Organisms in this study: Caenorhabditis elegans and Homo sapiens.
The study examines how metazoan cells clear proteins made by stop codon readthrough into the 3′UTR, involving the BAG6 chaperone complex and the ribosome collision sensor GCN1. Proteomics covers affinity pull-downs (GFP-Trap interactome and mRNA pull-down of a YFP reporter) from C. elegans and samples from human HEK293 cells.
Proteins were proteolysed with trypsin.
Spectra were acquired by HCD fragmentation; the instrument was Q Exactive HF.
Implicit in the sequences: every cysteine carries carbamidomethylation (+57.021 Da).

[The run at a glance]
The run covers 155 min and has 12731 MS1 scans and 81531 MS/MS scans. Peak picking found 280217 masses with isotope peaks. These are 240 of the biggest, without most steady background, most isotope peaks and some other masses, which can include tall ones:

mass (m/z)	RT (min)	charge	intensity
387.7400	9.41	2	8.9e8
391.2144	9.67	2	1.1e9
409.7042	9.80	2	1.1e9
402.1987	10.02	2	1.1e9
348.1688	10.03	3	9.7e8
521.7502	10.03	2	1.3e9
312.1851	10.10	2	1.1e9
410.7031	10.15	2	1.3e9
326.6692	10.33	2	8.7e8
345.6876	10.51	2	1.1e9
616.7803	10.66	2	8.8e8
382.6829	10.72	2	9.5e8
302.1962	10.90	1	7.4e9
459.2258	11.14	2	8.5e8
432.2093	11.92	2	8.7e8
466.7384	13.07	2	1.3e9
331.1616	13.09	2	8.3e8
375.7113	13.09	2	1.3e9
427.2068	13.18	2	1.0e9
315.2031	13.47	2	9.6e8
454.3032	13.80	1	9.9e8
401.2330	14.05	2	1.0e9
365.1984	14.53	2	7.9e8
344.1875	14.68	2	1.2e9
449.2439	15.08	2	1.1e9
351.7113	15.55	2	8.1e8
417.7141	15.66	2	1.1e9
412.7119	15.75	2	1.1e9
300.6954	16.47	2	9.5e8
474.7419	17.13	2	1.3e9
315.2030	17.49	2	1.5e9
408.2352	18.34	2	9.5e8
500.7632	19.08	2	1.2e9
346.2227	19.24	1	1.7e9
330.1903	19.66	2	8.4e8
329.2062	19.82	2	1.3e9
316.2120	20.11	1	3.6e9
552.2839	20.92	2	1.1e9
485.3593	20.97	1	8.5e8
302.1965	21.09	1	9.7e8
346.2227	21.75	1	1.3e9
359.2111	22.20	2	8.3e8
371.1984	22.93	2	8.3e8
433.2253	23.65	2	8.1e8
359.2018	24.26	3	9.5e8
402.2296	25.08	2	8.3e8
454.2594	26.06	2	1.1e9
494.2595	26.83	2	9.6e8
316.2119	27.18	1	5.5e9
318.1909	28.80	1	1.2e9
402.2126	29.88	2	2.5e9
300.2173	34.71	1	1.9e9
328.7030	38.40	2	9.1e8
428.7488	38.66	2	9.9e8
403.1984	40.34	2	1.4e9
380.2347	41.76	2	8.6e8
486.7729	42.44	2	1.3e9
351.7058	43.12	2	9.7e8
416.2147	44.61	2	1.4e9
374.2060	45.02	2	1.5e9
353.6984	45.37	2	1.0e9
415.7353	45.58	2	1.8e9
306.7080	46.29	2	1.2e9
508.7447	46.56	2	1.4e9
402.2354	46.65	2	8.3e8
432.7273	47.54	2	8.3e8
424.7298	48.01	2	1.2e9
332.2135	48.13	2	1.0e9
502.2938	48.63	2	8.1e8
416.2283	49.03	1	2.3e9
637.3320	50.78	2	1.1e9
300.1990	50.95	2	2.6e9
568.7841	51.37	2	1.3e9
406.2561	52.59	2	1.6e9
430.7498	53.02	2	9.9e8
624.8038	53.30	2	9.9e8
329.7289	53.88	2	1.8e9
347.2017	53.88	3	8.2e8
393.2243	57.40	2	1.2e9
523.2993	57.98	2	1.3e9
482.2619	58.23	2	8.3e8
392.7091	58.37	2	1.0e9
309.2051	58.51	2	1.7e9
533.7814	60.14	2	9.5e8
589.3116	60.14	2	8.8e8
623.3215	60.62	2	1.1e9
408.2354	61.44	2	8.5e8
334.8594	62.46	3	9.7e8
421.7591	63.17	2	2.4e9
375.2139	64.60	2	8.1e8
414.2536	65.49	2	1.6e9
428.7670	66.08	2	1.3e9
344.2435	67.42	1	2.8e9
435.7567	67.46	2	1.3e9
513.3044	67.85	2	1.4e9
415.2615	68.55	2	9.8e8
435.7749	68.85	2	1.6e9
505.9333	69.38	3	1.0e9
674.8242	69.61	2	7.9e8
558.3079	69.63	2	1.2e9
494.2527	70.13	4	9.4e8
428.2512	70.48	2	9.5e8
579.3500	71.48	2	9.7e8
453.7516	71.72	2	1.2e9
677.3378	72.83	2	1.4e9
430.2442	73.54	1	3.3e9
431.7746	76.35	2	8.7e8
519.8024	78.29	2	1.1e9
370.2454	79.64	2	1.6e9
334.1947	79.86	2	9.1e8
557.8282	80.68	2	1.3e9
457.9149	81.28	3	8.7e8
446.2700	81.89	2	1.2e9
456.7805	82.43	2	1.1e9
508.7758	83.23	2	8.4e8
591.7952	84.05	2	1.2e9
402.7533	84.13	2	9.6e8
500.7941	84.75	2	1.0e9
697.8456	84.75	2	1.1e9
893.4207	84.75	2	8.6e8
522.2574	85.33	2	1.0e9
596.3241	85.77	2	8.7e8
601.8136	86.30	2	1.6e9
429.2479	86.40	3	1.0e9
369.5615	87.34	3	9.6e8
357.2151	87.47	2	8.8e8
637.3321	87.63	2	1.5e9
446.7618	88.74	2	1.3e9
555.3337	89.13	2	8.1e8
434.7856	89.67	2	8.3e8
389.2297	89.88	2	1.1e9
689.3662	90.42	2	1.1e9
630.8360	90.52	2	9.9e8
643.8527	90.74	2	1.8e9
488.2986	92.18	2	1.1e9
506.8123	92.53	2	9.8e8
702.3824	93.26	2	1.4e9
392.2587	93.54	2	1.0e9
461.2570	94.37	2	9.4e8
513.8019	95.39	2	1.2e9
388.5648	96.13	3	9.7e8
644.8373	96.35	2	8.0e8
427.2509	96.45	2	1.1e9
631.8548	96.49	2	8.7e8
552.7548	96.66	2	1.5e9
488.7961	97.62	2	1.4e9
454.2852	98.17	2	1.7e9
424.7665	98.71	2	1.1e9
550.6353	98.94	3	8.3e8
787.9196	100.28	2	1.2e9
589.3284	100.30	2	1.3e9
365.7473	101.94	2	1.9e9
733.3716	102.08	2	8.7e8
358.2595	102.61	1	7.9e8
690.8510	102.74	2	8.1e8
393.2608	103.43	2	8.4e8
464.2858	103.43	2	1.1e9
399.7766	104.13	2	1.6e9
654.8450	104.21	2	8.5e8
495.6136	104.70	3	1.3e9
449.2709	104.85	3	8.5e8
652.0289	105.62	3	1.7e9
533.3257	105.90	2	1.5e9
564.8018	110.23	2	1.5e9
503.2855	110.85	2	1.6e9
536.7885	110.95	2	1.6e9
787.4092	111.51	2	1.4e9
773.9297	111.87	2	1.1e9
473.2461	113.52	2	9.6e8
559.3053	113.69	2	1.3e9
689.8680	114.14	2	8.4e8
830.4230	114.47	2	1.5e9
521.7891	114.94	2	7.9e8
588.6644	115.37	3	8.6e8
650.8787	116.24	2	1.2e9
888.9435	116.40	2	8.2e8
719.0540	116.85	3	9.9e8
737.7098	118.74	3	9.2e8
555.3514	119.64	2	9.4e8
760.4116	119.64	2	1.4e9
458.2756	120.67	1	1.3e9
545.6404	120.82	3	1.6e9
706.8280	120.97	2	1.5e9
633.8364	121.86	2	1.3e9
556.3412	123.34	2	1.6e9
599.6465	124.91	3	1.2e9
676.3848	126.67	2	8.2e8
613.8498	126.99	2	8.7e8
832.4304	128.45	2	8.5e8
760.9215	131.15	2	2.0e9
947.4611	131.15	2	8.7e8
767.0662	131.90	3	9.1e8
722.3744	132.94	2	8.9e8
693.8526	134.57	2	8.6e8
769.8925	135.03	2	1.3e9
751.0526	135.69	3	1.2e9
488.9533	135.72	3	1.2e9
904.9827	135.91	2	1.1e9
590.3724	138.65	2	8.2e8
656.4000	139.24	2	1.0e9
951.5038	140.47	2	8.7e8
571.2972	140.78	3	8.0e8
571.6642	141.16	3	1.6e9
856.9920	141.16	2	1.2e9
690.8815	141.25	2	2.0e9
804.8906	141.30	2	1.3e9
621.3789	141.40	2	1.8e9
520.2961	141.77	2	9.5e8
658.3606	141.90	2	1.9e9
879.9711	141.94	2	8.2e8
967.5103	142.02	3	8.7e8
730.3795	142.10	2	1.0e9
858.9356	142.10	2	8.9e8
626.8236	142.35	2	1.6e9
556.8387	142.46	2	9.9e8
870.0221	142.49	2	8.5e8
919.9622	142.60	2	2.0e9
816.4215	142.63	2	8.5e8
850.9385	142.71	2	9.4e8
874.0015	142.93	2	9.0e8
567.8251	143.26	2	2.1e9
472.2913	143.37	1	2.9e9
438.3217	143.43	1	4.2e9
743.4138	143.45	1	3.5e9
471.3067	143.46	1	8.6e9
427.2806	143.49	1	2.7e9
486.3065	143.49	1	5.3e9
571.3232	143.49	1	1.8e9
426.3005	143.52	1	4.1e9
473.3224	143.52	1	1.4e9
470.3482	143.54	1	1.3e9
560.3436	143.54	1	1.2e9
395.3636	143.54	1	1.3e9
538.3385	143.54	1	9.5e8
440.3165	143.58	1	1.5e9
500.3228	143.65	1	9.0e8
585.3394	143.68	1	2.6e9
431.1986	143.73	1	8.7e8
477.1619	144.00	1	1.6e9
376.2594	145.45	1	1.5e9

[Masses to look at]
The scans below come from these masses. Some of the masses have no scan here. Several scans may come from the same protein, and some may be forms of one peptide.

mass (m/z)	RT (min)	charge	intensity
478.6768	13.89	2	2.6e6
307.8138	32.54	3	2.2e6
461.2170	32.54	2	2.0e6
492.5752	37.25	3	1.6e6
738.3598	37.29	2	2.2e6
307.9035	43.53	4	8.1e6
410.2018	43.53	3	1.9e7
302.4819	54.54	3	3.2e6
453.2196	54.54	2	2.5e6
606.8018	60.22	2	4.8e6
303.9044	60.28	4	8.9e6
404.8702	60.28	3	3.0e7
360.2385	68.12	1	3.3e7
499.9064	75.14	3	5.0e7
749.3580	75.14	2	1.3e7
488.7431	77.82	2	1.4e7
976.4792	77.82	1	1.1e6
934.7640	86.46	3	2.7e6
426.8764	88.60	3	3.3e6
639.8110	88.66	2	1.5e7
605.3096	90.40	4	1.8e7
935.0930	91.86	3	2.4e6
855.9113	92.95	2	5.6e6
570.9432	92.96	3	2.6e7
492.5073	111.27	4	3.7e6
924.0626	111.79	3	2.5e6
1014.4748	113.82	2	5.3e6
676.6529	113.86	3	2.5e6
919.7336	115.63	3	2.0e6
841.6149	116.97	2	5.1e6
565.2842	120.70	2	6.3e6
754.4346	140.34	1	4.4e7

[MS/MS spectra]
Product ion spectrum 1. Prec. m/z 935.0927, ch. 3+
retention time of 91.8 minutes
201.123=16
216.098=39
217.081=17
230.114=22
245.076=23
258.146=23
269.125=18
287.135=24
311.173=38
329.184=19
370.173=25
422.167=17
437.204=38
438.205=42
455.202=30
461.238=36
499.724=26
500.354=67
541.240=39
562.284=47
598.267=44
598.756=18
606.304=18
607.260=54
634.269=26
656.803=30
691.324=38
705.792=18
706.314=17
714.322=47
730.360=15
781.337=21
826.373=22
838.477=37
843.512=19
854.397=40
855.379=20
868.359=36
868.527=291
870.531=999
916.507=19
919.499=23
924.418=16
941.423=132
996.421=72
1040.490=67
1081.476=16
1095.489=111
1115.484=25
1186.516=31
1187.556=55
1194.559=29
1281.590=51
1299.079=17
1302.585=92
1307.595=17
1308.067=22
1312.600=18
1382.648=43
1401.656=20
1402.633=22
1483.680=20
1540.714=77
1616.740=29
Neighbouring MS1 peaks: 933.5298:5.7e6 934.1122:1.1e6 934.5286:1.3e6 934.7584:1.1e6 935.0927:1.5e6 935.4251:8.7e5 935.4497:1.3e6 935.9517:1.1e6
Best candidate: STPPREGCQ(+0.98)TATNVDFVSYETNAEK as its M+1 isotope
Posterior probability: 90%
Annotated peaks: 258.146 -> a3 | 269.125 -> int ATN-H2O | 287.135 -> int ATN | 329.184 -> y3-H2O | 461.238 -> y4 | 562.284 -> y5 | 691.324 -> y6 | 854.397 -> y7 | 868.359 -> b8-NH3 | 941.423 -> y8 | 996.421 -> b9-H2O | 1040.490 -> y9 | 1115.484 -> b10 | 1186.516 -> b11 | 1187.556 -> y10 | 1299.079 -> y23-NH3^2 | 1302.585 -> y11 | 1307.595 -> y23^2 | 1401.656 -> y12 | 1616.740 -> y14

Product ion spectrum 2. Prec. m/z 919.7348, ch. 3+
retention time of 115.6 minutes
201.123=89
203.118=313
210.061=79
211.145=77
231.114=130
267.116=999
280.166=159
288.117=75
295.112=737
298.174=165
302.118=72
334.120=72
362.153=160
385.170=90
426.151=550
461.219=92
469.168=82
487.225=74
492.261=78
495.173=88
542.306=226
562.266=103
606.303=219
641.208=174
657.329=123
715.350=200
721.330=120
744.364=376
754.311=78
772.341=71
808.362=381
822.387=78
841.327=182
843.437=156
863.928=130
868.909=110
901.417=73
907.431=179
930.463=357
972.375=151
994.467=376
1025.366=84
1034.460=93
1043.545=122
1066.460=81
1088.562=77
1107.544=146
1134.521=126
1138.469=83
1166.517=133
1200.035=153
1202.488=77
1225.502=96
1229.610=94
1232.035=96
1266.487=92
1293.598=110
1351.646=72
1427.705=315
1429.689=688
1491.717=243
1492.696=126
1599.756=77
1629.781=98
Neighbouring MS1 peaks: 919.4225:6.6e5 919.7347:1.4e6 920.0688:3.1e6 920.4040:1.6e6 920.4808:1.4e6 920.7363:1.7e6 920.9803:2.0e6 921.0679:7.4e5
Best candidate: M(+15.99)FMSISDEHGDPTGELSVSDNGLM(+15.99)R
Posterior probability: 98%
Annotated peaks: 201.123 -> int SI | 231.114 -> b2-CH4SO | 267.116 -> a2 | 288.117 -> int TGE | 295.112 -> b2 | 362.153 -> b3-CH4SO | 385.170 -> int PTGE | 426.151 -> b3 | 469.168 -> int SDEH | 492.261 -> y4 | 495.173 -> b4-H2O | 542.306 -> y5-CH4SO | 562.266 -> b5-CH4SO | 606.303 -> y5 | 657.329 -> y6-CH4SO | 721.330 -> y6 | 744.364 -> y7-CH4SO | 808.362 -> y7 | 843.437 -> y8-CH4SO | 907.431 -> y8 | 930.463 -> y9-CH4SO | 994.467 -> y9 | 1034.460 -> y20-CH4SO^2 | 1043.545 -> y10-CH4SO | 1066.460 -> y20^2 | 1107.544 -> y10 | 1134.521 -> y22-CH4SO^2 | 1166.517 -> y22^2 | 1229.610 -> y12-CH4SO | 1232.035 -> y23^2 | 1266.487 -> b11 | 1293.598 -> y12 | 1427.705 -> y14-CH4SO | 1491.717 -> y14 | 1599.756 -> y16-CH4SO

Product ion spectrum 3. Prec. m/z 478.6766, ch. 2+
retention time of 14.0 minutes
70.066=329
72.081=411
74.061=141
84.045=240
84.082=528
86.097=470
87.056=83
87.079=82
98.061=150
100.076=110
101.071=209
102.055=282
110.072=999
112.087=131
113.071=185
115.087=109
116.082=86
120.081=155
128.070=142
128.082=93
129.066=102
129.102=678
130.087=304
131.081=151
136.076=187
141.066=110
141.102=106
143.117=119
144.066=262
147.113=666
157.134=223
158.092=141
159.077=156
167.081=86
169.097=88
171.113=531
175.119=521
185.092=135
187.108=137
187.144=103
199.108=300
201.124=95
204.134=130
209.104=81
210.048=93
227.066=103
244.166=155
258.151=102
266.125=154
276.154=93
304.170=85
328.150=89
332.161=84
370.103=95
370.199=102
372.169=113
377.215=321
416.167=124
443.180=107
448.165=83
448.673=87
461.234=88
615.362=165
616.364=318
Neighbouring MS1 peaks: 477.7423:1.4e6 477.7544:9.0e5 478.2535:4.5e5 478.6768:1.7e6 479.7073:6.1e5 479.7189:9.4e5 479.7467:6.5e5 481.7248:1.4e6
Best candidate: unknown

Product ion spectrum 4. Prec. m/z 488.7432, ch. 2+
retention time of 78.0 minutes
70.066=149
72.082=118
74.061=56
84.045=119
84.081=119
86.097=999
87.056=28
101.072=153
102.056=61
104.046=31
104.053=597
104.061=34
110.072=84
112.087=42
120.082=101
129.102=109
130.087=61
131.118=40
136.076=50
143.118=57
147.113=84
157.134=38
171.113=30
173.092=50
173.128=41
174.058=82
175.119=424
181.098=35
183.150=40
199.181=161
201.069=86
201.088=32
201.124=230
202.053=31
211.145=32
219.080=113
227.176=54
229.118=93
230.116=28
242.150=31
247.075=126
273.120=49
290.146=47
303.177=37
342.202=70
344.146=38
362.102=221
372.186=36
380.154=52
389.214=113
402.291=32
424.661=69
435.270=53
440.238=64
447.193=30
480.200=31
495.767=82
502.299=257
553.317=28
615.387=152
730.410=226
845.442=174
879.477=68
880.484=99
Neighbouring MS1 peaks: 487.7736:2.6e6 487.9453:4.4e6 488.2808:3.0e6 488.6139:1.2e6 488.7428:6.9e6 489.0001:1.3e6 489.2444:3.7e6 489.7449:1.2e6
Best candidate: MDDILVDR
Posterior probability: 99%
Annotated peaks: 72.082 -> Imm-V | 86.097 -> Imm-L/I | 104.053 -> Imm-M | 112.087 -> Imm-R-NH3 | 175.119 -> y1 | 201.124 -> int DI-CO | 219.080 -> a2 | 229.118 -> int DI | 247.075 -> b2 | 273.120 -> y2-NH3 | 290.146 -> y2 | 344.146 -> int DDI | 362.102 -> b3 | 372.186 -> y3-NH3 | 389.214 -> y3 | 502.299 -> y4 | 615.387 -> y5 | 730.410 -> y6 | 845.442 -> y7
Probable co-eluting peptide: ILDIQPTQIHQR, 3+, precursor 487.94. Ions: 227.176 -> b2 | 303.177 -> y2 | 342.202 -> b3 | 440.238 -> y3 | 553.317 -> y4 | 879.477 -> y7

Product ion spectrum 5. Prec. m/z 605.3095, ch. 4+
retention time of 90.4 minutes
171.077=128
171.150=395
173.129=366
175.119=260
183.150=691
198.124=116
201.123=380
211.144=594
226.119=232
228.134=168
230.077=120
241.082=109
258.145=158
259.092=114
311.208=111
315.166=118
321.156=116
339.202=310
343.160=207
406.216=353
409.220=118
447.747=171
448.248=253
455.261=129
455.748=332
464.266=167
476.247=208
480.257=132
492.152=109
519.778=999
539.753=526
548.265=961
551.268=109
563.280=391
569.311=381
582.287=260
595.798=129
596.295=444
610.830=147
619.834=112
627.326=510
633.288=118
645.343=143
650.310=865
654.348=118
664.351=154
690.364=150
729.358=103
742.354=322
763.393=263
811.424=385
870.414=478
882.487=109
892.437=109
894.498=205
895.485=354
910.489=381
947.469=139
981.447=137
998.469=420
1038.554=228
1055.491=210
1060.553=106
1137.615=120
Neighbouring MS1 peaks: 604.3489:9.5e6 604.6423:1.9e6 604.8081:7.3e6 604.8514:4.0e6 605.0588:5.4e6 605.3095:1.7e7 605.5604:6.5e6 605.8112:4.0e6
Best candidate: no reliable match

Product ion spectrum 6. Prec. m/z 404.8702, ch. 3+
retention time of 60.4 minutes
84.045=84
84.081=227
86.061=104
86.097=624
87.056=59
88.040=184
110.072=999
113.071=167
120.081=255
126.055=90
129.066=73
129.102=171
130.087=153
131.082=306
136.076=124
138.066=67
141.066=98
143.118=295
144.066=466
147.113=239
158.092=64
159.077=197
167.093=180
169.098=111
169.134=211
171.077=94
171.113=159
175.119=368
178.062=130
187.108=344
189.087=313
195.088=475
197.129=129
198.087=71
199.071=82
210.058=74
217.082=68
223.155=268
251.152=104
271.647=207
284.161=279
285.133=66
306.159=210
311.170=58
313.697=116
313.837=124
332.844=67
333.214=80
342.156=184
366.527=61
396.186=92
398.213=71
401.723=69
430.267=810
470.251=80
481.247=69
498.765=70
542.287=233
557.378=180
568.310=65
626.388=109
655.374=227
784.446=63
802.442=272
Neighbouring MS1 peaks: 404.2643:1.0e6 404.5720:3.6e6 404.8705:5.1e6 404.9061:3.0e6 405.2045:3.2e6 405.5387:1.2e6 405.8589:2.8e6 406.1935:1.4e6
Best candidate: DTGHFLHVMR
Posterior probability: 99%
Annotated peaks: 86.097 -> Imm-L/I | 88.040 -> a1 | 110.072 -> Imm-H | 120.081 -> Imm-F | 158.092 -> y1-NH3 | 175.119 -> y1 | 189.087 -> a2 | 199.071 -> b2-H2O | 217.082 -> b2 | 271.647 -> y4^2 | 306.159 -> y2 | 313.837 -> y7^3 | 332.844 -> y8^3 | 342.156 -> int GHF | 366.527 -> y9^3 | 401.723 -> y6^2 | 470.251 -> y7^2 | 498.765 -> y8^2 | 542.287 -> y4 | 655.374 -> y5 | 802.442 -> y6

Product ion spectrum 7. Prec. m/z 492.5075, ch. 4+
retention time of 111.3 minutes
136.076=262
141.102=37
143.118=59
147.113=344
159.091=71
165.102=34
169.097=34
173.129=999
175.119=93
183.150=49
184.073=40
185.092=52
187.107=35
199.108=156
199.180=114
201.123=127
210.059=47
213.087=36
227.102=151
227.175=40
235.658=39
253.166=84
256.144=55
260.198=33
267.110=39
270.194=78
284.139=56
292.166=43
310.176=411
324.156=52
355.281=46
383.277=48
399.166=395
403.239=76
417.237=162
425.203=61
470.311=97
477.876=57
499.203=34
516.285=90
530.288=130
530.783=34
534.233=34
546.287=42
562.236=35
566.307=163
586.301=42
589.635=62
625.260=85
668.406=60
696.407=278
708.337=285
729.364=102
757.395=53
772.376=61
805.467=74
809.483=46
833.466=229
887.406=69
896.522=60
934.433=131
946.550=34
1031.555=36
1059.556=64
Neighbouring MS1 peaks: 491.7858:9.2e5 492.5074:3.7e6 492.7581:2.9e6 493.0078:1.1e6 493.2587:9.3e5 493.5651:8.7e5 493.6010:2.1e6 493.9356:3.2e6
Best candidate: SLLRLPSEHPEPWDYK
Posterior probability: 99%
Annotated peaks: 136.076 -> Imm-Y | 147.113 -> y1 | 159.091 -> Imm-W | 173.129 -> a2 | 185.092 -> int PS | 199.108 -> int PE-CO | 199.180 -> int LL-CO | 201.123 -> b2 | 227.102 -> int PE | 227.175 -> int LL | 235.658 -> b4^2 | 256.144 -> int PW-CO | 267.110 -> int EH | 270.194 -> int LR | 284.139 -> int PW | 292.166 -> y2-H2O | 310.176 -> y2 | 324.156 -> int PEP | 383.277 -> int LLR | 399.166 -> int PWD | 425.203 -> y3 | 470.311 -> b4 | 589.635 -> y14^3 | 625.260 -> int PEPWD | 708.337 -> y5 | 896.522 -> b8 | 934.433 -> y7

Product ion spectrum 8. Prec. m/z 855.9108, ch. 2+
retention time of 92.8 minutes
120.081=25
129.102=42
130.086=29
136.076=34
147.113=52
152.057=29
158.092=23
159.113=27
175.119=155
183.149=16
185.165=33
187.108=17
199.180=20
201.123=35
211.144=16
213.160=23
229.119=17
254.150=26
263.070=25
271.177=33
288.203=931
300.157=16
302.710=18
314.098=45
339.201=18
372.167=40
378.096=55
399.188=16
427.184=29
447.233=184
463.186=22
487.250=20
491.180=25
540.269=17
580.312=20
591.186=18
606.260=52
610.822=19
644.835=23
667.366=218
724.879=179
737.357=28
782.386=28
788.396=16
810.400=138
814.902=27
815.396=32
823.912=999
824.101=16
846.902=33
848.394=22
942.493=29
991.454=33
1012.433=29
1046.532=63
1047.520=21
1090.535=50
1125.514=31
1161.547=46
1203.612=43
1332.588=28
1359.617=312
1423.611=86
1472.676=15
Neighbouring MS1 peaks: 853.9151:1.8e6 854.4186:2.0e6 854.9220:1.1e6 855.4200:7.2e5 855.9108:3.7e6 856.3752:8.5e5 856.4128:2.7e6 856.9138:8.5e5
Best candidate: M(+15.99)DDILVDRYGNDLR
Posterior probability: 99%
Annotated peaks: 136.076 -> Imm-Y | 158.092 -> y1-NH3 | 175.119 -> y1 | 185.165 -> int LV-CO | 201.123 -> int DI-CO | 213.160 -> int LV | 229.119 -> int DI | 263.070 -> b2 | 271.177 -> y2-NH3 | 288.203 -> y2 | 314.098 -> b3-CH4SO | 378.096 -> b3 | 427.184 -> b4-CH4SO | 447.233 -> y7^2 | 463.186 -> a4 | 491.180 -> b4 | 540.269 -> b5-CH4SO | 610.822 -> y10^2 | 667.366 -> y11^2 | 724.879 -> y12^2 | 737.357 -> y6 | 782.386 -> y13^2 | 823.912 -> precursor-CH4SO^2 | 846.902 -> precursor-H2O^2 | 991.454 -> y8-NH3 | 1090.535 -> y9-NH3 | 1203.612 -> y10-NH3 | 1359.617 -> b12-CH4SO | 1423.611 -> b12

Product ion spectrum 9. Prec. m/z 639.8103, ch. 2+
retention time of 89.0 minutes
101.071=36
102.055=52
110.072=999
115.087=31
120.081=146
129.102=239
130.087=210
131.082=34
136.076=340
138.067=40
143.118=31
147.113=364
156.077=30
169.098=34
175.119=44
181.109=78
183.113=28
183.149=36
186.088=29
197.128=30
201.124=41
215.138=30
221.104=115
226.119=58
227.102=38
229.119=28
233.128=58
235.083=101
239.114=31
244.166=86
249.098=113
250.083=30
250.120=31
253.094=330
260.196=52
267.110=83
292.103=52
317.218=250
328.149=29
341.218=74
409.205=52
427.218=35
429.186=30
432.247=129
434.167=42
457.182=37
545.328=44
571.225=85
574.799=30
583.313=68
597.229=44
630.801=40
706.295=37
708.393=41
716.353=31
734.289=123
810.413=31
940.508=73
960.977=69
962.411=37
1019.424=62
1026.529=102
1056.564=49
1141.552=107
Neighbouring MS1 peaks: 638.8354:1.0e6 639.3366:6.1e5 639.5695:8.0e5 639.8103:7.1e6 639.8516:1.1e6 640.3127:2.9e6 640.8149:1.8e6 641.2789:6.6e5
Best candidate: HN(+0.98)GFNYIDGLK
Posterior probability: 99%
Annotated peaks: 110.072 -> Imm-H | 120.081 -> Imm-F | 129.102 -> y1-H2O | 130.087 -> y1-NH3 | 136.076 -> Imm-Y | 147.113 -> y1 | 201.124 -> int ID-CO | 229.119 -> int ID | 235.083 -> b2-H2O | 253.094 -> b2 | 260.196 -> y2 | 292.103 -> b3-H2O | 317.218 -> y3 | 429.186 -> a4 | 432.247 -> y4 | 434.167 -> int N(+0.98)GFN | 457.182 -> b4 | 545.328 -> y5 | 571.225 -> b5 | 630.801 -> precursor-H2O^2 | 706.295 -> a6 | 708.393 -> y6 | 734.289 -> b6 | 1019.424 -> b9 | 1026.529 -> y9 | 1141.552 -> y10

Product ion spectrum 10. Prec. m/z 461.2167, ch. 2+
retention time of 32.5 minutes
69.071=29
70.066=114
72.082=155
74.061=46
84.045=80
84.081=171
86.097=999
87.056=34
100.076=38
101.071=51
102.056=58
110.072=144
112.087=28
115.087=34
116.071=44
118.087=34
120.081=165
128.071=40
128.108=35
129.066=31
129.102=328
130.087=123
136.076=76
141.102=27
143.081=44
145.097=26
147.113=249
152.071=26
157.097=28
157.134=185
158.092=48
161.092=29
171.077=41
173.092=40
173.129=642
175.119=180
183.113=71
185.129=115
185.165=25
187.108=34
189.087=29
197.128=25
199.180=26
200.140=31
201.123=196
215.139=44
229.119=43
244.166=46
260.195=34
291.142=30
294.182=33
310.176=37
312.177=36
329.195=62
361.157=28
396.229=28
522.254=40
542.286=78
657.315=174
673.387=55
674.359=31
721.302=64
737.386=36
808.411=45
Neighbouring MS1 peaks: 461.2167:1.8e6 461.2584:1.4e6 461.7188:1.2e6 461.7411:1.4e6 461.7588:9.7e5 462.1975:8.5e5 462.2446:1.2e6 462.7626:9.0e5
Best candidate: SIDFM(+15.99)HR
Posterior probability: 80%
Not ruled out: other (prob. 20%)
Annotated peaks: 86.097 -> Imm-L/I | 110.072 -> Imm-H | 112.087 -> Imm-R-NH3 | 120.081 -> Imm-F | 158.092 -> y1-NH3 | 173.129 -> a2 | 175.119 -> y1 | 183.113 -> b2-H2O | 201.123 -> b2 | 229.119 -> int ID | 312.177 -> y2 | 361.157 -> y5^2 | 542.286 -> y4-CH4SO | 721.302 -> y5

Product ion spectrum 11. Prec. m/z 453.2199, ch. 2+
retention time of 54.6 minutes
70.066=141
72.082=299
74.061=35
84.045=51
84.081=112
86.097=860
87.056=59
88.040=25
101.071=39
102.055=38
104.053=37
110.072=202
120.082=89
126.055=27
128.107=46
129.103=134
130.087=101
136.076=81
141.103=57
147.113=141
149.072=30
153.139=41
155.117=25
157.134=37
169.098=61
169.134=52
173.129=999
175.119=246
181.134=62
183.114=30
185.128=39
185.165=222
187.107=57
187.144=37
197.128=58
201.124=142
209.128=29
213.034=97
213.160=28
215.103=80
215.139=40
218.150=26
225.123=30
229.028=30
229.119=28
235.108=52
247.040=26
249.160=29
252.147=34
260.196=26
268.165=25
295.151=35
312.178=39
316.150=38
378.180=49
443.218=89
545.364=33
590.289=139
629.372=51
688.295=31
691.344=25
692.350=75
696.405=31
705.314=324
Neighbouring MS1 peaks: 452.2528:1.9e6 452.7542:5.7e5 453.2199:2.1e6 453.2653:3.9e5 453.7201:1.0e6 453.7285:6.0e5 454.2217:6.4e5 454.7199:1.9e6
Best candidate: SIDFMHR
Posterior probability: 95%
Annotated peaks: 86.097 -> Imm-L/I | 88.040 -> Imm-D | 104.053 -> Imm-M | 110.072 -> Imm-H | 120.082 -> Imm-F | 173.129 -> a2 | 175.119 -> y1 | 183.114 -> b2-H2O | 201.124 -> b2 | 229.119 -> int ID | 295.151 -> y2-NH3 | 312.178 -> y2 | 316.150 -> b3 | 443.218 -> y3 | 590.289 -> y4 | 688.295 -> y5-NH3 | 705.314 -> y5

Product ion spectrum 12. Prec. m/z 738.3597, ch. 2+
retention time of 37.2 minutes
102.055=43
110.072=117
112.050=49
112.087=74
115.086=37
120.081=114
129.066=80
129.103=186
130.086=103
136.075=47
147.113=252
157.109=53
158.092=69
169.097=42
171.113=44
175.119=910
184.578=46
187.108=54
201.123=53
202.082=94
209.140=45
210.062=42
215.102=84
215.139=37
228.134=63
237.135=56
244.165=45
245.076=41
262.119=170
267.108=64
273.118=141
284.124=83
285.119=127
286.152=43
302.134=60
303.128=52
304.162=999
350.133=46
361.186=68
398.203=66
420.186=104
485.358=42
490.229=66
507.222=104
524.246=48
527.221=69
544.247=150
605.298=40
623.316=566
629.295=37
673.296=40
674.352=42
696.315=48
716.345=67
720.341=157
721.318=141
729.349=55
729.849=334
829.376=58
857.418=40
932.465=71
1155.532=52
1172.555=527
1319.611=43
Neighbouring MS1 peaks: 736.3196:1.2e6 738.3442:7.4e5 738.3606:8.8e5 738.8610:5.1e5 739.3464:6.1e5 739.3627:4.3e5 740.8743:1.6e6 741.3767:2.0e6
Best candidate: RGNTDEIATVDER
Posterior probability: 90%
Annotated peaks: 102.055 -> Imm-E | 112.087 -> Imm-R-NH3 | 157.109 -> y1-H2O | 158.092 -> y1-NH3 | 175.119 -> y1 | 187.108 -> int VD-CO | 201.123 -> int TV | 215.102 -> int VD | 245.076 -> int DE | 273.118 -> int GNT | 286.152 -> y2-H2O | 304.162 -> y2 | 524.246 -> y9^2 | 527.221 -> b5-NH3 | 544.247 -> b5 | 673.296 -> b6 | 729.349 -> precursor-H2O^2 | 729.849 -> precursor-NH3^2 | 857.418 -> b8 | 932.465 -> y8 | 1155.532 -> b11-NH3 | 1172.555 -> b11 | 1319.611 -> y12

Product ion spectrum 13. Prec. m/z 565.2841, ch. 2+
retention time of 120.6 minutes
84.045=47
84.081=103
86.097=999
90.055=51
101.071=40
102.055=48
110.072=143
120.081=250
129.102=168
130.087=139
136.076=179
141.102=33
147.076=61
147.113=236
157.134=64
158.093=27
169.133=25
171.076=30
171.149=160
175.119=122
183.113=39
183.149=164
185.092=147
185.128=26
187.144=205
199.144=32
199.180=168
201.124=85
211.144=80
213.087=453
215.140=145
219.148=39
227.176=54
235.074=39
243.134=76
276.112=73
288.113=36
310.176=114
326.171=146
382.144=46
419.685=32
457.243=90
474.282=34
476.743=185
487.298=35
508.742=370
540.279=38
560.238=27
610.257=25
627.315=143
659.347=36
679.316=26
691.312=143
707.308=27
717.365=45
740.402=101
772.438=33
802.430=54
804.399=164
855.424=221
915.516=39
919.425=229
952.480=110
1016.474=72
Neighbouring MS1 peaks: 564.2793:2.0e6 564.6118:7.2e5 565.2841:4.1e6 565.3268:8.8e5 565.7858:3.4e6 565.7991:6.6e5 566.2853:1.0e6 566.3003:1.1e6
Best candidate: LPDISM(+15.99)FYK
Posterior probability: 99%
Annotated peaks: 84.081 -> Imm-K-NH3 | 86.097 -> Imm-L/I | 120.081 -> Imm-F | 129.102 -> y1-H2O | 130.087 -> y1-NH3 | 136.076 -> Imm-Y | 147.113 -> y1 | 183.113 -> int IS-H2O | 183.149 -> a2 | 185.092 -> int PD-CO | 201.124 -> int IS | 211.144 -> b2 | 213.087 -> int PD | 235.074 -> int SM(+15.99) | 310.176 -> y2 | 326.171 -> b3 | 382.144 -> int SM(+15.99)F | 457.243 -> y3 | 476.743 -> y8-CH4SO^2 | 508.742 -> y8^2 | 540.279 -> y4-CH4SO | 560.238 -> int PDISM(+15.99) | 627.315 -> y5-CH4SO | 691.312 -> y5 | 707.308 -> int PDISM(+15.99)F | 740.402 -> y6-CH4SO | 804.399 -> y6 | 855.424 -> y7-CH4SO | 919.425 -> y7 | 952.480 -> y8-CH4SO | 1016.474 -> y8

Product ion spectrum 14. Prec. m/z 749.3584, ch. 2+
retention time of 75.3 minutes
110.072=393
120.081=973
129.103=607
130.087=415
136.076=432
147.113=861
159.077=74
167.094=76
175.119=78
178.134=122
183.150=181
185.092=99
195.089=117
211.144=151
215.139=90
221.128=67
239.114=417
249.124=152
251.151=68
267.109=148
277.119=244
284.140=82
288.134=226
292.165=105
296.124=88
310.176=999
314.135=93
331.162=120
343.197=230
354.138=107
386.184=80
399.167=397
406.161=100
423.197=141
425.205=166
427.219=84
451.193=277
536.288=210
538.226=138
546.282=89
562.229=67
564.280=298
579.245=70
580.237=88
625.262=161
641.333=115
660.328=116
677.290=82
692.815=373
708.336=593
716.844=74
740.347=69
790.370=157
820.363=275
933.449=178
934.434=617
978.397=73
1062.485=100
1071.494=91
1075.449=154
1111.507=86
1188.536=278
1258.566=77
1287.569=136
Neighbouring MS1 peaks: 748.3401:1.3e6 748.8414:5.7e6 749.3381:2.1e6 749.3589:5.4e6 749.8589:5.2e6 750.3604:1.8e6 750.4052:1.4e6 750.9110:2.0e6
Against scan 7, this peptide measures about 469.30 Da lighter. Recurring here: that scan's y1, y2, y3, y5 and y7. Moved by the same mass: scan 7's b8 to 427.219 (b4 here).
Best candidate: LPSEHPEPWDYK
Posterior probability: 99%
Annotated peaks: 110.072 -> Imm-H | 129.103 -> y1-H2O | 130.087 -> y1-NH3 | 136.076 -> Imm-Y | 147.113 -> y1 | 183.150 -> a2 | 185.092 -> int PS | 211.144 -> b2 | 239.114 -> int EH-CO | 267.109 -> int EH | 284.140 -> int PW | 292.165 -> y2-H2O | 296.124 -> int PSE-H2O | 310.176 -> y2 | 314.135 -> int PSE | 399.167 -> int PWD | 425.205 -> y3 | 427.219 -> b4 | 451.193 -> int PSEH | 536.288 -> a5 | 562.229 -> int PWDY | 564.280 -> b5 | 625.262 -> int PEPWD | 677.290 -> int PSEHPE | 692.815 -> y11^2 | 708.336 -> y5 | 740.347 -> precursor-H2O^2 | 790.370 -> b7 | 934.434 -> y7 | 1071.494 -> y8 | 1188.536 -> b10 | 1287.569 -> y10

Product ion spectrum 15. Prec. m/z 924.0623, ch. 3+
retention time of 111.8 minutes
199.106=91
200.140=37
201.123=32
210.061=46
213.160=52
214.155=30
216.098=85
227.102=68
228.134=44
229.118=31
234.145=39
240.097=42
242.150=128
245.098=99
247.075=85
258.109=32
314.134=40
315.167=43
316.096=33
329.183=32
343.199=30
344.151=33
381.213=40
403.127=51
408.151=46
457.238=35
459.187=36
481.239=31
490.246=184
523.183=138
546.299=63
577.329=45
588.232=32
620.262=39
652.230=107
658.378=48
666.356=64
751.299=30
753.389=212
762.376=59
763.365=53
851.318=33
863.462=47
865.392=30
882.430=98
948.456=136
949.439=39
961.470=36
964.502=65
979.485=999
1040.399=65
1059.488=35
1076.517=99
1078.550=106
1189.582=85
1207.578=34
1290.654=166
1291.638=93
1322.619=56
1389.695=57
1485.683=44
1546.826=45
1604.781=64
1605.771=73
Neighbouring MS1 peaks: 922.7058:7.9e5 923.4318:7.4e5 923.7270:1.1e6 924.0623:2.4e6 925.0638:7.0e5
Best candidate: MDSSPTSYGNPM(+15.99)YDEVPESSTGFVR as its M+1 isotope
Posterior probability: 80%
Not ruled out: MDSSPTSYGNP(+15.99)MYDEVPESSTGFVR as its M+1 isotope (prob. 10%)
The site of the modification is ambiguous.
Annotated peaks (top candidate): 199.106 -> int PT | 201.123 -> int EV-CO | 227.102 -> int PE | 229.118 -> int EV | 247.075 -> b2 | 314.134 -> int PES | 316.096 -> b3-H2O | 403.127 -> b4-H2O | 481.239 -> y9-H2O^2 | 490.246 -> y9^2 | 523.183 -> int PM(+15.99)YD | 620.262 -> int PTSYGN | 652.230 -> int PM(+15.99)YDE | 666.356 -> y6 | 751.299 -> int PM(+15.99)YDEV | 753.389 -> y7 | 851.318 -> b8-H2O | 865.392 -> y15^2 | 882.430 -> y8 | 961.470 -> y9-H2O | 979.485 -> y9 | 1040.399 -> b10 | 1078.550 -> y10 | 1189.582 -> y11-H2O | 1322.619 -> y12 | 1485.683 -> y13

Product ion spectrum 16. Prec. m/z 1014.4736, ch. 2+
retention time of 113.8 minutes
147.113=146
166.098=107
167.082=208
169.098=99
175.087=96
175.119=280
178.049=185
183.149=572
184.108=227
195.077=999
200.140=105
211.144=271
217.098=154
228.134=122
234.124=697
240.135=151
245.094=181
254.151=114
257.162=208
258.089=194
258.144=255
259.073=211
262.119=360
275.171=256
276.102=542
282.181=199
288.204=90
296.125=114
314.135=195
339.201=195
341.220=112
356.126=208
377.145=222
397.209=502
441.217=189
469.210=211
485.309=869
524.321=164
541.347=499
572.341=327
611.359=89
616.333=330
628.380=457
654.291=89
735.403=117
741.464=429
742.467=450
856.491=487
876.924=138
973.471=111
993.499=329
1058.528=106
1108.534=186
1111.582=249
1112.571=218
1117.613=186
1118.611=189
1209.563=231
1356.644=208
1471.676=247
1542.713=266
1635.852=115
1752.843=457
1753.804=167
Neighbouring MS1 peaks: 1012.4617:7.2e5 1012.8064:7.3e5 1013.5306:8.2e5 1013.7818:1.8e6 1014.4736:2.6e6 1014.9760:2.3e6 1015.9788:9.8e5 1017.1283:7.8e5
Best candidate: QM(+15.99)PLADFTDGSNYSPIQK
Posterior probability: 99%
Annotated peaks: 147.113 -> y1 | 257.162 -> y2-H2O | 258.089 -> b2-H2O | 258.144 -> y2-NH3 | 259.073 -> b2-NH3 | 275.171 -> y2 | 276.102 -> b2 | 282.181 -> int PLA | 339.201 -> int PIQ | 356.126 -> b3-NH3 | 397.209 -> int PLAD | 469.210 -> b4-NH3 | 485.309 -> y4 | 572.341 -> y5 | 654.291 -> b6-H2O | 735.403 -> y6 | 876.924 -> y16^2 | 993.499 -> y9 | 1108.534 -> y10 | 1209.563 -> y11 | 1356.644 -> y12 | 1471.676 -> y13 | 1542.713 -> y14 | 1752.843 -> y16

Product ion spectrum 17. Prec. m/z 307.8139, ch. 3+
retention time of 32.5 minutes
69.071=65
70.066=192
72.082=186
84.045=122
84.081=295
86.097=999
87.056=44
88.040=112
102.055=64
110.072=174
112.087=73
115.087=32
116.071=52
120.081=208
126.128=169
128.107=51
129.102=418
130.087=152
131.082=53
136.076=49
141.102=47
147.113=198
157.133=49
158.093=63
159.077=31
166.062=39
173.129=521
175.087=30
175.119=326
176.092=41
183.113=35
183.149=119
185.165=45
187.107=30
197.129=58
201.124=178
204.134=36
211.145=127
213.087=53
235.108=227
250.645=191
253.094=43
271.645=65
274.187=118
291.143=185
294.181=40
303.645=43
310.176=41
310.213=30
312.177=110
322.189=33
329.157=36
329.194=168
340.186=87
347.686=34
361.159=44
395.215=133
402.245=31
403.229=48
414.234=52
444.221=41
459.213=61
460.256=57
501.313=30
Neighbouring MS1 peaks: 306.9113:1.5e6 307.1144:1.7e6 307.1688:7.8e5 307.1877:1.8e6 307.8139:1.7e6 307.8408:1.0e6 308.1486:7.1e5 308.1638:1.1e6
Compared with scan 11, the neutral mass is about 15.99 Da heavier. Recurring here: that scan's b2, y1 and y2. Shifted by that mass: that scan's y3 to 459.213.
Best candidate: SIDFM(+15.99)HR
Posterior probability: 99%
Annotated peaks: 86.097 -> Imm-L/I | 88.040 -> Imm-D | 110.072 -> Imm-H | 112.087 -> Imm-R-NH3 | 120.081 -> Imm-F | 158.093 -> y1-NH3 | 173.129 -> a2 | 175.119 -> y1 | 183.113 -> b2-H2O | 201.124 -> b2 | 271.645 -> y4-CH4SO^2 | 303.645 -> y4^2 | 312.177 -> y2 | 329.157 -> y5-CH4SO^2 | 361.159 -> y5^2 | 395.215 -> y3-CH4SO | 459.213 -> y3

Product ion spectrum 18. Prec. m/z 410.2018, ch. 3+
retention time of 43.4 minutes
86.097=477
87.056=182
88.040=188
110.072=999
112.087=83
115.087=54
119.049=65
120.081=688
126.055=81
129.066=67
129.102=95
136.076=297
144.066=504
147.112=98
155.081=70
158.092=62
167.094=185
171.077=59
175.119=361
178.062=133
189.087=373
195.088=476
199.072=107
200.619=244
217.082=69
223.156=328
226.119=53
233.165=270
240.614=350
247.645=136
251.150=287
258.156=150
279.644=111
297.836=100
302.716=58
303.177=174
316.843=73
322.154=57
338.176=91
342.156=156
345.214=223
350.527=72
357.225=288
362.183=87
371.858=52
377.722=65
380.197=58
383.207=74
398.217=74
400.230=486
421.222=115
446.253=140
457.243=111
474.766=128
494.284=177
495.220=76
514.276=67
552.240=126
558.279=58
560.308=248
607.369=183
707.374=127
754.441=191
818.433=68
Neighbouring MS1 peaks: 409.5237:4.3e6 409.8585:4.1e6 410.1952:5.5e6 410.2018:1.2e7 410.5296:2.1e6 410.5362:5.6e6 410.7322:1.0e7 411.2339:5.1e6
Against scan 6, this peptide measures about 15.99 Da heavier. The peaks in common include that scan's b2 and y1. Shifted by that mass, divided by the ion's charge: scan 6's y2 to 322.154, y4 to 558.279, y4^2 to 279.644, y6 to 818.433, y8^3 to 338.176.
Best candidate: DTGHFLHVM(+15.99)R
Posterior probability: 99%
Annotated peaks: 86.097 -> Imm-L/I | 88.040 -> a1 | 110.072 -> Imm-H | 112.087 -> Imm-R-NH3 | 120.081 -> Imm-F | 158.092 -> y1-NH3 | 175.119 -> y1 | 189.087 -> a2 | 199.072 -> b2-H2O | 217.082 -> b2 | 247.645 -> y4-CH4SO^2 | 258.156 -> y2-CH4SO | 279.644 -> y4^2 | 322.154 -> y2 | 338.176 -> y8^3 | 342.156 -> int GHF | 357.225 -> y3-CH4SO | 371.858 -> y9^3 | 398.217 -> int HFL | 421.222 -> y3 | 494.284 -> y4-CH4SO | 558.279 -> y4 | 607.369 -> y5-CH4SO | 818.433 -> y6

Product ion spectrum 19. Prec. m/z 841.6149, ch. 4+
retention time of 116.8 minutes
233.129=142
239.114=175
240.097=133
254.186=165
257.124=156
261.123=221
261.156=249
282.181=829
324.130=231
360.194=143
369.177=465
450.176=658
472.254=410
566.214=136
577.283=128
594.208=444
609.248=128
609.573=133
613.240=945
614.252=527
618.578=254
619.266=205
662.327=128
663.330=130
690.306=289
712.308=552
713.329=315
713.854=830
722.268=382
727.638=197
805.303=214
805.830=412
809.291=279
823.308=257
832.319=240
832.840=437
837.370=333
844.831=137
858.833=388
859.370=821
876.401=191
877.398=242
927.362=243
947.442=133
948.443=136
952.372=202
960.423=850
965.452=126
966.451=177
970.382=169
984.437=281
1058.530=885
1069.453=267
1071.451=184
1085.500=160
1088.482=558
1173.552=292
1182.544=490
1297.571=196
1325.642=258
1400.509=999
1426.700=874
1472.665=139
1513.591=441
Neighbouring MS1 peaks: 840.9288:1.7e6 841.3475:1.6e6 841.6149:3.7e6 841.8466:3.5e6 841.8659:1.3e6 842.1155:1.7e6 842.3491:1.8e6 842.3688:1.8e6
Best candidate: GHENM(+15.99)QSSTDFHDDVHLVDPTFFANEDNK as its M+1 isotope
Posterior probability: 85%
Not ruled out: other (prob. 15%)
Annotated peaks: 261.156 -> y2 | 324.130 -> b3 | 618.578 -> b16^3 | 619.266 -> y5 | 690.306 -> y6 | 727.638 -> b19^3 | 809.291 -> b14^2 | 837.370 -> y7 | 858.833 -> b15^2 | 927.362 -> b16^2 | 970.382 -> b9-H2O | 984.437 -> y8 | 1085.500 -> y9 | 1182.544 -> y10 | 1297.571 -> y11

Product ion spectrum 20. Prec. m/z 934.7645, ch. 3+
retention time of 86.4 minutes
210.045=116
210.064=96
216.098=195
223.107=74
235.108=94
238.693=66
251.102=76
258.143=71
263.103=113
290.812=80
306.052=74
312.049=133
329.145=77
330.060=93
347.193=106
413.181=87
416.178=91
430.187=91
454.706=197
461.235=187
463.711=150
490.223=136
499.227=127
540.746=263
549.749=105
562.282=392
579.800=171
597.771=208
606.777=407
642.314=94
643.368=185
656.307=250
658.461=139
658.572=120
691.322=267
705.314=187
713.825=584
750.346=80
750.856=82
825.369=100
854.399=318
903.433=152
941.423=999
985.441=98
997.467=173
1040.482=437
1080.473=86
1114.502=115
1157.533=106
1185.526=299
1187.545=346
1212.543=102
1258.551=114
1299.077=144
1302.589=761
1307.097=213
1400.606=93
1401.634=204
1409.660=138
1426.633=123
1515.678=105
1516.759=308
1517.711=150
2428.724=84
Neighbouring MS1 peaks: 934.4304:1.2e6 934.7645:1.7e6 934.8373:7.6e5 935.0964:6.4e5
Best candidate: STPPREGCQTATNVDFVSYETNAEK as its M+1 isotope
Posterior probability: 99%
Annotated peaks: 216.098 -> int TN | 223.107 -> int SY-CO | 235.108 -> int DF-CO | 251.102 -> int SY | 258.143 -> a3 | 263.103 -> int DF | 329.145 -> int NVD | 347.193 -> y3 | 416.178 -> int ETNA | 461.235 -> y4 | 562.282 -> y5 | 691.322 -> y6 | 750.346 -> b14^2 | 854.399 -> y7 | 941.423 -> y8 | 1040.482 -> y9 | 1114.502 -> b10 | 1157.533 -> a11 | 1185.526 -> b11 | 1187.545 -> y10 | 1258.551 -> y22^2 | 1302.589 -> y11 | 1307.097 -> y23^2 | 1400.606 -> b13 | 1401.634 -> y12 | 1515.678 -> y13

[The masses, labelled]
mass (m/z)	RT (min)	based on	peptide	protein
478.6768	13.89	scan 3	unassigned	-
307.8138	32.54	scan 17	SIDFM(+15.99)HR	Yolk receptor RME-2 (Q9U4E4)
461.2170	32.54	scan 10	SIDFM(+15.99)HR (uncertain)	Yolk receptor RME-2 (Q9U4E4), if the peptide is right
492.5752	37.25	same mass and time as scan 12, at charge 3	RGNTDEIATVDER	nuo-4
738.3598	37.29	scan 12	RGNTDEIATVDER	nuo-4
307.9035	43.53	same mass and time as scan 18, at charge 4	DTGHFLHVM(+15.99)R	nuo-4
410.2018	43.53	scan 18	DTGHFLHVM(+15.99)R	nuo-4
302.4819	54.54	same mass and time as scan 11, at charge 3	SIDFMHR	Yolk receptor RME-2 (Q9U4E4)
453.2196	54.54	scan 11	SIDFMHR	Yolk receptor RME-2 (Q9U4E4)
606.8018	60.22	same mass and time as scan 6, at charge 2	DTGHFLHVMR	nuo-4
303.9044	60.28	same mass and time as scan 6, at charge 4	DTGHFLHVMR	nuo-4
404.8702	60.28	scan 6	DTGHFLHVMR	nuo-4
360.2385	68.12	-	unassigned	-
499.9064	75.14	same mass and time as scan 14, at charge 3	LPSEHPEPWDYK	nuo-4
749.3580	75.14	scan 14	LPSEHPEPWDYK	nuo-4
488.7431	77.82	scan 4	MDDILVDR	nuo-4
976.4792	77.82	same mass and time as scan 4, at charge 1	MDDILVDR	nuo-4
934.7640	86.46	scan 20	STPPREGCQTATNVDFVSYETNAEK as its M+1 isotope	Yolk receptor RME-2 (Q9U4E4)
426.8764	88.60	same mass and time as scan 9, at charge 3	HN(+0.98)GFNYIDGLK	nuo-4
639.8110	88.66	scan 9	HN(+0.98)GFNYIDGLK	nuo-4
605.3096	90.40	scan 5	unassigned	-
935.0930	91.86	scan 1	STPPREGCQ(+0.98)TATNVDFVSYETNAEK as its M+1 isotope	Yolk receptor RME-2 (Q9U4E4)
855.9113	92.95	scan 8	M(+15.99)DDILVDRYGNDLR	nuo-4
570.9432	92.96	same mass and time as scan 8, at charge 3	M(+15.99)DDILVDRYGNDLR	nuo-4
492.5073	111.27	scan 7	SLLRLPSEHPEPWDYK	nuo-4
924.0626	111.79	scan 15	MDSSPTSYGNPM(+15.99)YDEVPESSTGFVR as its M+1 isotope (site uncertain)	Yolk receptor RME-2 (Q9U4E4)
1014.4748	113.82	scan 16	QM(+15.99)PLADFTDGSNYSPIQK	Yolk receptor RME-2 (Q9U4E4)
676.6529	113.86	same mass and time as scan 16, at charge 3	QM(+15.99)PLADFTDGSNYSPIQK	Yolk receptor RME-2 (Q9U4E4)
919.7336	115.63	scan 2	M(+15.99)FMSISDEHGDPTGELSVSDNGLM(+15.99)R	Yolk receptor RME-2 (Q9U4E4)
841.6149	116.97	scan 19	GHENM(+15.99)QSSTDFHDDVHLVDPTFFANEDNK as its M+1 isotope	Yolk receptor RME-2 (Q9U4E4)
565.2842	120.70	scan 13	LPDISM(+15.99)FYK	nuo-4
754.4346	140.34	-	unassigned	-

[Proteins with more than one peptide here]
- Scans 1, 2, 11, 15, 16, 17, 19 and 20: 6 peptides of Yolk receptor RME-2 (Q9U4E4). These scans cover residues 175-203, 400-417, 426-432, 436-460, 855-879 and 883-907 of its 925 residues. Scan 10 may belong here too.
- Scans 4, 6, 7, 8, 9, 12, 13, 14 and 18: 8 peptides of NADH dehydrogenase [ubiquinone] 1 alpha subcomplex subunit 10, mitochondrial (nuo-4, Q21233). These scans cover residues 35-61, 106-119, 131-139, 240-252 and 355-364 of its 436 residues.